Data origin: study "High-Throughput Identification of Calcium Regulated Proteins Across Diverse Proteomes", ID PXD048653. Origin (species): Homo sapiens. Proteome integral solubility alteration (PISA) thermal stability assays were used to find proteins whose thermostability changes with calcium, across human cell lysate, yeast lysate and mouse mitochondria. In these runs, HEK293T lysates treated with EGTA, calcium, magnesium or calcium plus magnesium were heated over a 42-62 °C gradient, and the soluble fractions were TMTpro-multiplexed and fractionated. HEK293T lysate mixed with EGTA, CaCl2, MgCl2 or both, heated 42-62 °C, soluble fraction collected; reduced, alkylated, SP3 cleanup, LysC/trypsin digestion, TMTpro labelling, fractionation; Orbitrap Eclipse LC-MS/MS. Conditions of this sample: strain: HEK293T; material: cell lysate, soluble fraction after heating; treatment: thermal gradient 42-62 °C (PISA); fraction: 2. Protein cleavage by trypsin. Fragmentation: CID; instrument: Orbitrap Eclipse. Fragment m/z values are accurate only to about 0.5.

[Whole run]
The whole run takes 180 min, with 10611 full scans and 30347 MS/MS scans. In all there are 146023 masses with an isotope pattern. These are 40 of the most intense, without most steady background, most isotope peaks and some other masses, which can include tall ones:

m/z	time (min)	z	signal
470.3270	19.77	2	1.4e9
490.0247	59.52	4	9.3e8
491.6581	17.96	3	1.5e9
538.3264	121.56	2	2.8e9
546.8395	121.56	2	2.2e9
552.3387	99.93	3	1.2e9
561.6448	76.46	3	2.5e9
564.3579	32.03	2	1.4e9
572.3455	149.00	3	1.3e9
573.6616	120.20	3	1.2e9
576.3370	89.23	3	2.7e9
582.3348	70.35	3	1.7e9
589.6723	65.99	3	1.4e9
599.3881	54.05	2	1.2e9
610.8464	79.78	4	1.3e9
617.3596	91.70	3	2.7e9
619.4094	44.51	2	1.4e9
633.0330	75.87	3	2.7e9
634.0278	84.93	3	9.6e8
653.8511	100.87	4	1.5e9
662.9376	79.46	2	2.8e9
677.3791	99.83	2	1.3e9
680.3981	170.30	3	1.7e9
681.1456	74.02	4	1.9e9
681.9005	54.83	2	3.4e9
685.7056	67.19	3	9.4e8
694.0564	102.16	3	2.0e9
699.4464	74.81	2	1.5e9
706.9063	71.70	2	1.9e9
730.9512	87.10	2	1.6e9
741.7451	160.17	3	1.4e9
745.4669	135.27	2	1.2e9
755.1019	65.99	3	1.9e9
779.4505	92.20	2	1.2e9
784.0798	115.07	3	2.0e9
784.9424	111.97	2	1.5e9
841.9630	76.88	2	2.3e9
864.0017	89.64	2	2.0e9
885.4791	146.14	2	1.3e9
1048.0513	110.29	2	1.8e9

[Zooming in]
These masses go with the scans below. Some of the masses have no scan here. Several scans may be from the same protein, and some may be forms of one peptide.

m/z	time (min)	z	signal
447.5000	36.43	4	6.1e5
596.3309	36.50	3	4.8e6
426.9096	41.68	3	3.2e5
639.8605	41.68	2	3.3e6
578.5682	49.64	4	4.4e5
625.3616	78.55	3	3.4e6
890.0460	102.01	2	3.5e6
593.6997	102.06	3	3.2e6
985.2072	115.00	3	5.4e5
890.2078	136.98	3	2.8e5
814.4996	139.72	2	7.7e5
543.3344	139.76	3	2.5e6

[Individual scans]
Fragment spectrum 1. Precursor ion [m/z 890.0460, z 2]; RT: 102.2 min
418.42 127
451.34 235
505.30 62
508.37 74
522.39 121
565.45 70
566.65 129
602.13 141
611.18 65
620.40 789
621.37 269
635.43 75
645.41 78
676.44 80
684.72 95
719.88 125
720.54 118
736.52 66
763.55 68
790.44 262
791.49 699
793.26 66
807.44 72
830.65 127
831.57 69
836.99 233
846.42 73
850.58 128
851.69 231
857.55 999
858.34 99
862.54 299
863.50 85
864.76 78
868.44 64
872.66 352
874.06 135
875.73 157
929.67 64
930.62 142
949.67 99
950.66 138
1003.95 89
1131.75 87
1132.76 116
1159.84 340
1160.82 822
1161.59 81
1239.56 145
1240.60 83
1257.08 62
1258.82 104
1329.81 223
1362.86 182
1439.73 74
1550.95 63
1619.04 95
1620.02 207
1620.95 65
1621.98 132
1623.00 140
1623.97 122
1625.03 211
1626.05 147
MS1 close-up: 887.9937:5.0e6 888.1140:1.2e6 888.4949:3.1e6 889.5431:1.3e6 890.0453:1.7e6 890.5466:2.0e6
ID: [TMTpro]-LSDPIVNTLAK[TMTpro] [confident]
Protein: S-phase kinase-associated protein 2 (SKP2, Q13309)
Assignments:
y1 451.34
y2 522.39
y3 635.43
y4 736.52
y5 850.58
y6 949.67
y8 1159.84
b1 418.42
b3 620.40
b5 830.65
b6 929.67
b3 iso1 621.37
b5 iso1 831.57

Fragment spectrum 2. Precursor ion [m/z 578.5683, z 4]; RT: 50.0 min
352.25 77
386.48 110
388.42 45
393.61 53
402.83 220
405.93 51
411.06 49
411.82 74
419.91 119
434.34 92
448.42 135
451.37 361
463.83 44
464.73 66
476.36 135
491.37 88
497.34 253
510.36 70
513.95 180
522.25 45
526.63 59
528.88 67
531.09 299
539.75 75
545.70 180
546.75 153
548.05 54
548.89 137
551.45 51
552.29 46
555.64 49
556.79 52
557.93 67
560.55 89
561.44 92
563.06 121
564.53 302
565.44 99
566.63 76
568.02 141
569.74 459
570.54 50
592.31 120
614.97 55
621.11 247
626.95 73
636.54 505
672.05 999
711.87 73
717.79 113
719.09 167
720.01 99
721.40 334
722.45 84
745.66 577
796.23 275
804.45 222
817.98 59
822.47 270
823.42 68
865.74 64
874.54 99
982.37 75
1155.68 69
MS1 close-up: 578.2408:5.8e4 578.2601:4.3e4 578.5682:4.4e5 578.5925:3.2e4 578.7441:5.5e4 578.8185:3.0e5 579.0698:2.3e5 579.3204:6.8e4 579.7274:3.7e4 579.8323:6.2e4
ID: [TMTpro]-EGTETFADHREGILK[TMTpro] [confident]
Protein: Talin-1 (TLN1, Q9Y490)
Assignments:
y1 451.37
y2 564.53
y6^2 510.36
y7^3 386.48
y8^2 636.54
y9^2 672.05
y9^3 448.42
y10^2 745.66
y10^3 497.34
y11^2 796.23
y11^3 531.09
b1 434.34
b2 491.37
b3 592.31
b4 721.40
b5 822.47
b8 1155.68
b12^2 817.98
b12^3 545.70
b13^2 874.54
b5-18 804.45
y2 iso1 565.44
b4 iso1 722.45
b5 iso1 823.42

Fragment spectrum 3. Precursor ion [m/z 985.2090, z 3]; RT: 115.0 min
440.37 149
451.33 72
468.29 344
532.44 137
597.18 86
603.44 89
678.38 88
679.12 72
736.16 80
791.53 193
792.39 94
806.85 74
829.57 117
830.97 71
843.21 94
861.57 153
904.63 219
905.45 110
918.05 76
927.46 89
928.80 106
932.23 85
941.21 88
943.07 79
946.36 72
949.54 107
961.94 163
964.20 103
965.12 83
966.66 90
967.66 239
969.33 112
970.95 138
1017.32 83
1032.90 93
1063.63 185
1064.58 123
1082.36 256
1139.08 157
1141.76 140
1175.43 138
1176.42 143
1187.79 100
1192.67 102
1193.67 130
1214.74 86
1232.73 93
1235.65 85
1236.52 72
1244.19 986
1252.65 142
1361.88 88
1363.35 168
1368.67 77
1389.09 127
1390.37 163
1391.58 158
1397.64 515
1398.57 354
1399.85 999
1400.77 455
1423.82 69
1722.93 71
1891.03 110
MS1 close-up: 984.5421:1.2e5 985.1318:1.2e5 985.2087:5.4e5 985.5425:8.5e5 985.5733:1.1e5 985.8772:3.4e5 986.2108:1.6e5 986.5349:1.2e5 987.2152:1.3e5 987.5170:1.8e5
ID: [TMTpro]-YPLLLQSIGQNTEEPTEREK[TMTpro] [confident]
Protein: Rho guanine nucleotide exchange factor 1 (ARHGEF1, Q92888)
Assignments:
y1 451.33
y5 966.66
y6 1063.63
y6^2 532.44
y7 1192.67
y7^2 597.18
y12^2 861.57
y13^2 918.05
y14^2 961.94
y16^2 1082.36
y17^2 1139.08
y19^3 829.57
b1 468.29
b3 678.38
b4 791.53
b5 904.63
b6 1032.90
b8 1232.73
b14 1891.03
b14^2 946.36
b18^2 1187.79
b19^2 1252.65
y5-17 949.54
b8-18 1214.74
b10-18 1399.85
a1 440.37
b4 iso1 792.39
b5 iso1 905.45
y6 iso1 1064.58
b10-18 iso1 1400.77

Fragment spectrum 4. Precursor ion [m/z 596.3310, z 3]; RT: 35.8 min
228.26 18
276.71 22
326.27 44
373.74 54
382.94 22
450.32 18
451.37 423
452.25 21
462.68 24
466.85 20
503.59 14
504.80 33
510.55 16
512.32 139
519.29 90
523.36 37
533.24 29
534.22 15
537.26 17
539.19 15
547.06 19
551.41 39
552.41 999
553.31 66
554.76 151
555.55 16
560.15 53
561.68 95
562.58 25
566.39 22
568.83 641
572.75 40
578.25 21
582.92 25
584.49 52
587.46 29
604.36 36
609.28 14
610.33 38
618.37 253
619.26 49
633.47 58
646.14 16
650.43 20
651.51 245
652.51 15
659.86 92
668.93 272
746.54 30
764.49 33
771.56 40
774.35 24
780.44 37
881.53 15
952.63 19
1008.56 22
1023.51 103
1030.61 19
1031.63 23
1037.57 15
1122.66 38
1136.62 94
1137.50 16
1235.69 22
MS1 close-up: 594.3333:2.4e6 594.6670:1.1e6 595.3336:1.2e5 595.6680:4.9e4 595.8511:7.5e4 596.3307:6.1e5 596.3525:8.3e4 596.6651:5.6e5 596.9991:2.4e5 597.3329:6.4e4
ID: VQELGHGC[Carbamidomethyl]AALVTK[TMTpro] [confident]
Protein: Talin-1 (TLN1, Q9Y490)
Assignments:
y1 451.37
y2 552.41
y2^2 276.71
y3 651.51
y3^2 326.27
y4 764.49
y4^2 382.94
y12^2 780.44
b8 881.53
b10 1023.51
b10^2 512.32
b11 1136.62
b11^2 568.83
b12 1235.69
b12^2 618.37
b13^2 668.93
y3-18 633.47
y4-18 746.54
y10-18^2 650.43
y12-18^2 771.56
b13-18^2 or y10^2 659.86
y2 iso1 553.31
y3 iso1 652.51
b11 iso1 1137.50

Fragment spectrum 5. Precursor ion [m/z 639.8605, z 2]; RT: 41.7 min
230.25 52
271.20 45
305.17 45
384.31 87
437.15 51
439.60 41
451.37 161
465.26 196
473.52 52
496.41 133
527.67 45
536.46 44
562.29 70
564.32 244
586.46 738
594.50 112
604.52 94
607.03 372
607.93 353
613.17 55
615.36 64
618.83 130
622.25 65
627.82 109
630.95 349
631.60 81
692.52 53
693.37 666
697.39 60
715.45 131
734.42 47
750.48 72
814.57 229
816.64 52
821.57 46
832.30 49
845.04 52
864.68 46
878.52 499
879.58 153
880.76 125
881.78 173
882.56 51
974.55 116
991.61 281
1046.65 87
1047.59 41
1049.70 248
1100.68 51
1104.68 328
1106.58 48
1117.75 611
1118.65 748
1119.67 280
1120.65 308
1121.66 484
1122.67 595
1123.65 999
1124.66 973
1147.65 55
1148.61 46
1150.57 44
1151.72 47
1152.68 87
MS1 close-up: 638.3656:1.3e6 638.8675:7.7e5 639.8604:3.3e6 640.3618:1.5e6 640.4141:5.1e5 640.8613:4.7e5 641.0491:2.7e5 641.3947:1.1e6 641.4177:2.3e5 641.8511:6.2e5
ID: [TMTpro]-C[Carbamidomethyl]VEGQLLR [confident]
Protein: Pseudouridylate synthase 7 homolog (PUS7, Q96PZ0)
Assignments:
y5 586.46
y6 715.45
y7 814.57
b1 465.26
b2 564.32
b3 693.37
b4 750.48
b5 878.52
b6 991.61
b7 1104.68
y2-17 271.20
y3-17 384.31
y6-18 697.39
b6-17 974.55
a2 536.46
parent-18^2 630.95
b5 iso1 879.58

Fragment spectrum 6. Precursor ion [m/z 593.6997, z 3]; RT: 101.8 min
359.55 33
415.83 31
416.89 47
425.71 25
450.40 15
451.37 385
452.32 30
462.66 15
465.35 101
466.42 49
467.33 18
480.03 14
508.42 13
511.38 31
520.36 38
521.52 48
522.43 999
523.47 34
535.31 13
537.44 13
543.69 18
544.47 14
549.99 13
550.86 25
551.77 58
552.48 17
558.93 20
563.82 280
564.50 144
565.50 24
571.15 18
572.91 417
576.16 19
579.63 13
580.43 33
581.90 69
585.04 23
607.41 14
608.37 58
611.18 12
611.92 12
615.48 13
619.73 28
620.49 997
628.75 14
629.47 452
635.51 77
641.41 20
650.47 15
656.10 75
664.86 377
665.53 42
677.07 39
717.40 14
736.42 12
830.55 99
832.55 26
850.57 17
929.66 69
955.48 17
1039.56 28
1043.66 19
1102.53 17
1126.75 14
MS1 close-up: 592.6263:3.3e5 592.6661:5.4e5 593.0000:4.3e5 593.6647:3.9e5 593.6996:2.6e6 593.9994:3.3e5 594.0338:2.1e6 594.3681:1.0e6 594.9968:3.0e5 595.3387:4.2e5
Same neutral mass as scan 1, at another charge and at about the same time. Shared peaks include that scan's b5, b6, y1, y2 and y3.
ID: [TMTpro]-LSDPIVNTLAK[TMTpro] [confident]
Protein: S-phase kinase-associated protein 2 (SKP2, Q13309)
Assignments:
y1 451.37
y2 522.43
y3 635.51
y8^2 580.43
b5 830.55
b5^2 415.83
b6 929.66
b6^2 465.35
b8^2 572.91
b9^2 629.47
b10^2 664.86
y5-18 832.55
y5-18^2 416.89
b8-18^2 563.82
b10-18^2 656.10
b3 or b9-18^2 620.49
y1 iso1 452.32
y2 iso1 523.47

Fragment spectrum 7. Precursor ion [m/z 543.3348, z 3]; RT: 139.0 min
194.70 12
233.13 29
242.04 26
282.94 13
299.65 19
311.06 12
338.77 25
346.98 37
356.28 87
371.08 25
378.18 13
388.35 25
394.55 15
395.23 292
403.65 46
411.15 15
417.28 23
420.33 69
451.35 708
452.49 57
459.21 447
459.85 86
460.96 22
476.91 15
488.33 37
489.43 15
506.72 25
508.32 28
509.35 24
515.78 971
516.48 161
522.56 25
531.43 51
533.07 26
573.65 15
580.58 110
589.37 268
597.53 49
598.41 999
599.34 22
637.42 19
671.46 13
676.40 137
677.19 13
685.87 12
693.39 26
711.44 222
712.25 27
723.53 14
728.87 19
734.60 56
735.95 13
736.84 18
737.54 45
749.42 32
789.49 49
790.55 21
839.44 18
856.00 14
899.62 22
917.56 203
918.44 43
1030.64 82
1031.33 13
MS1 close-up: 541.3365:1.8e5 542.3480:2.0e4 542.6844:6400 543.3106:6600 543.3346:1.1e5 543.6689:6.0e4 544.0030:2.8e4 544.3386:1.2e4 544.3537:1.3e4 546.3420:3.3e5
ID: [TMTpro]-LEELQLFK[TMTpro] [fairly confident]; [TMTpro]-LEELQIFK[TMTpro] [doubtful]
The sequence fits with Ile and with Leu.
Protein: Pseudouridylate synthase 7 homolog (PUS7, Q96PZ0) (or a close relative)
Assignments (best match):
y1 451.35
y2 598.41
y3 711.44
y3^2 356.28
y4^2 420.33
b3 676.40
b4 789.49
b4^2 395.23
b5 917.56
b5^2 459.21
b6 1030.64
b6^2 515.78
b7^2 589.37
y3-18 693.39
b5-18 899.62
b7-18^2 580.58
y1 iso1 452.49
y2 iso1 599.34
y3 iso1 712.25
b4 iso1 790.55
b5 iso1 918.44

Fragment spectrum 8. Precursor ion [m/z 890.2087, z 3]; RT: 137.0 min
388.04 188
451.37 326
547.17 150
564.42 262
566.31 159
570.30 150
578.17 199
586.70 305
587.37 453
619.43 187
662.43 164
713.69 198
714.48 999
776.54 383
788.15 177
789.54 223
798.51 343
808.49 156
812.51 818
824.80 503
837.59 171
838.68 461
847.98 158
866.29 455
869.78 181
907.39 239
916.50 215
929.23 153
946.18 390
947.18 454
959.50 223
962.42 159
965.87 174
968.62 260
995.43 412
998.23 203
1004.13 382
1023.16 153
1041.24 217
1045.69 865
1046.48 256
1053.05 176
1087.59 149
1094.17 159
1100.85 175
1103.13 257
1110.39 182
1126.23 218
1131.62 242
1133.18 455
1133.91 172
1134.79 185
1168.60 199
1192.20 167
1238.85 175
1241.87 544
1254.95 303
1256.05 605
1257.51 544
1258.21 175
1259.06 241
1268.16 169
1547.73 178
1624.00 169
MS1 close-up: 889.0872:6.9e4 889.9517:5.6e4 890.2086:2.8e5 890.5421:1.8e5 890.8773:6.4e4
ID: [TMTpro]-IEDYGLK[TMTpro]PVPGDLVLK[TMTpro] [confident]
Protein: Pseudouridylate synthase 7 homolog (PUS7, Q96PZ0)
Assignments:
y1 451.37
y2 564.42
y4 776.54
y7 1045.69
y9 1241.87
y10^2 837.59
y15^2 1126.23
b3 662.43
b7^2 714.48
b9 1624.00
b9^2 812.51
b12^2 947.18
b15-18^2 1100.85
b6 or y13-18^2 995.43

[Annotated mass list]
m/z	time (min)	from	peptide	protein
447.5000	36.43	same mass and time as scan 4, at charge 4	VQELGHGC[Carbamidomethyl]AALVTK[TMTpro]	TLN1
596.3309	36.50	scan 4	VQELGHGC[Carbamidomethyl]AALVTK[TMTpro]	TLN1
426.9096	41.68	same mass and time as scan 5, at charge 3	[TMTpro]-C[Carbamidomethyl]VEGQLLR	PUS7
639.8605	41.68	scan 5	[TMTpro]-C[Carbamidomethyl]VEGQLLR	PUS7
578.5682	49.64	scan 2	[TMTpro]-EGTETFADHREGILK[TMTpro]	TLN1
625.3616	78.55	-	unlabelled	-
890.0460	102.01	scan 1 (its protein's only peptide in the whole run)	[TMTpro]-LSDPIVNTLAK[TMTpro]	SKP2 (rests on one peptide)
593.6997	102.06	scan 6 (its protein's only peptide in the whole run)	[TMTpro]-LSDPIVNTLAK[TMTpro]	SKP2 (rests on one peptide)
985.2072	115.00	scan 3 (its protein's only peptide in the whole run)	[TMTpro]-YPLLLQSIGQNTEEPTEREK[TMTpro]	ARHGEF1 (rests on one peptide)
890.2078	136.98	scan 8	[TMTpro]-IEDYGLK[TMTpro]PVPGDLVLK[TMTpro]	PUS7
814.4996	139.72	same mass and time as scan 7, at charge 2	[TMTpro]-LEELQLFK[TMTpro]	PUS7 (or a close relative)
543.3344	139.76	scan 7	[TMTpro]-LEELQLFK[TMTpro]	PUS7 (or a close relative)

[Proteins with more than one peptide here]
- Scans 2 and 4: 2 peptides of Talin-1 (TLN1, Q9Y490). These scans cover residues 1920-1933 and 2007-2021 of its 2541 residues.
- Scans 5, 7 and 8: 3 peptides of Pseudouridylate synthase 7 homolog (PUS7, Q96PZ0). These scans cover residues 179-186, 443-450 and 492-507 of its 661 residues. 1 of the peptides could also come from a close relative.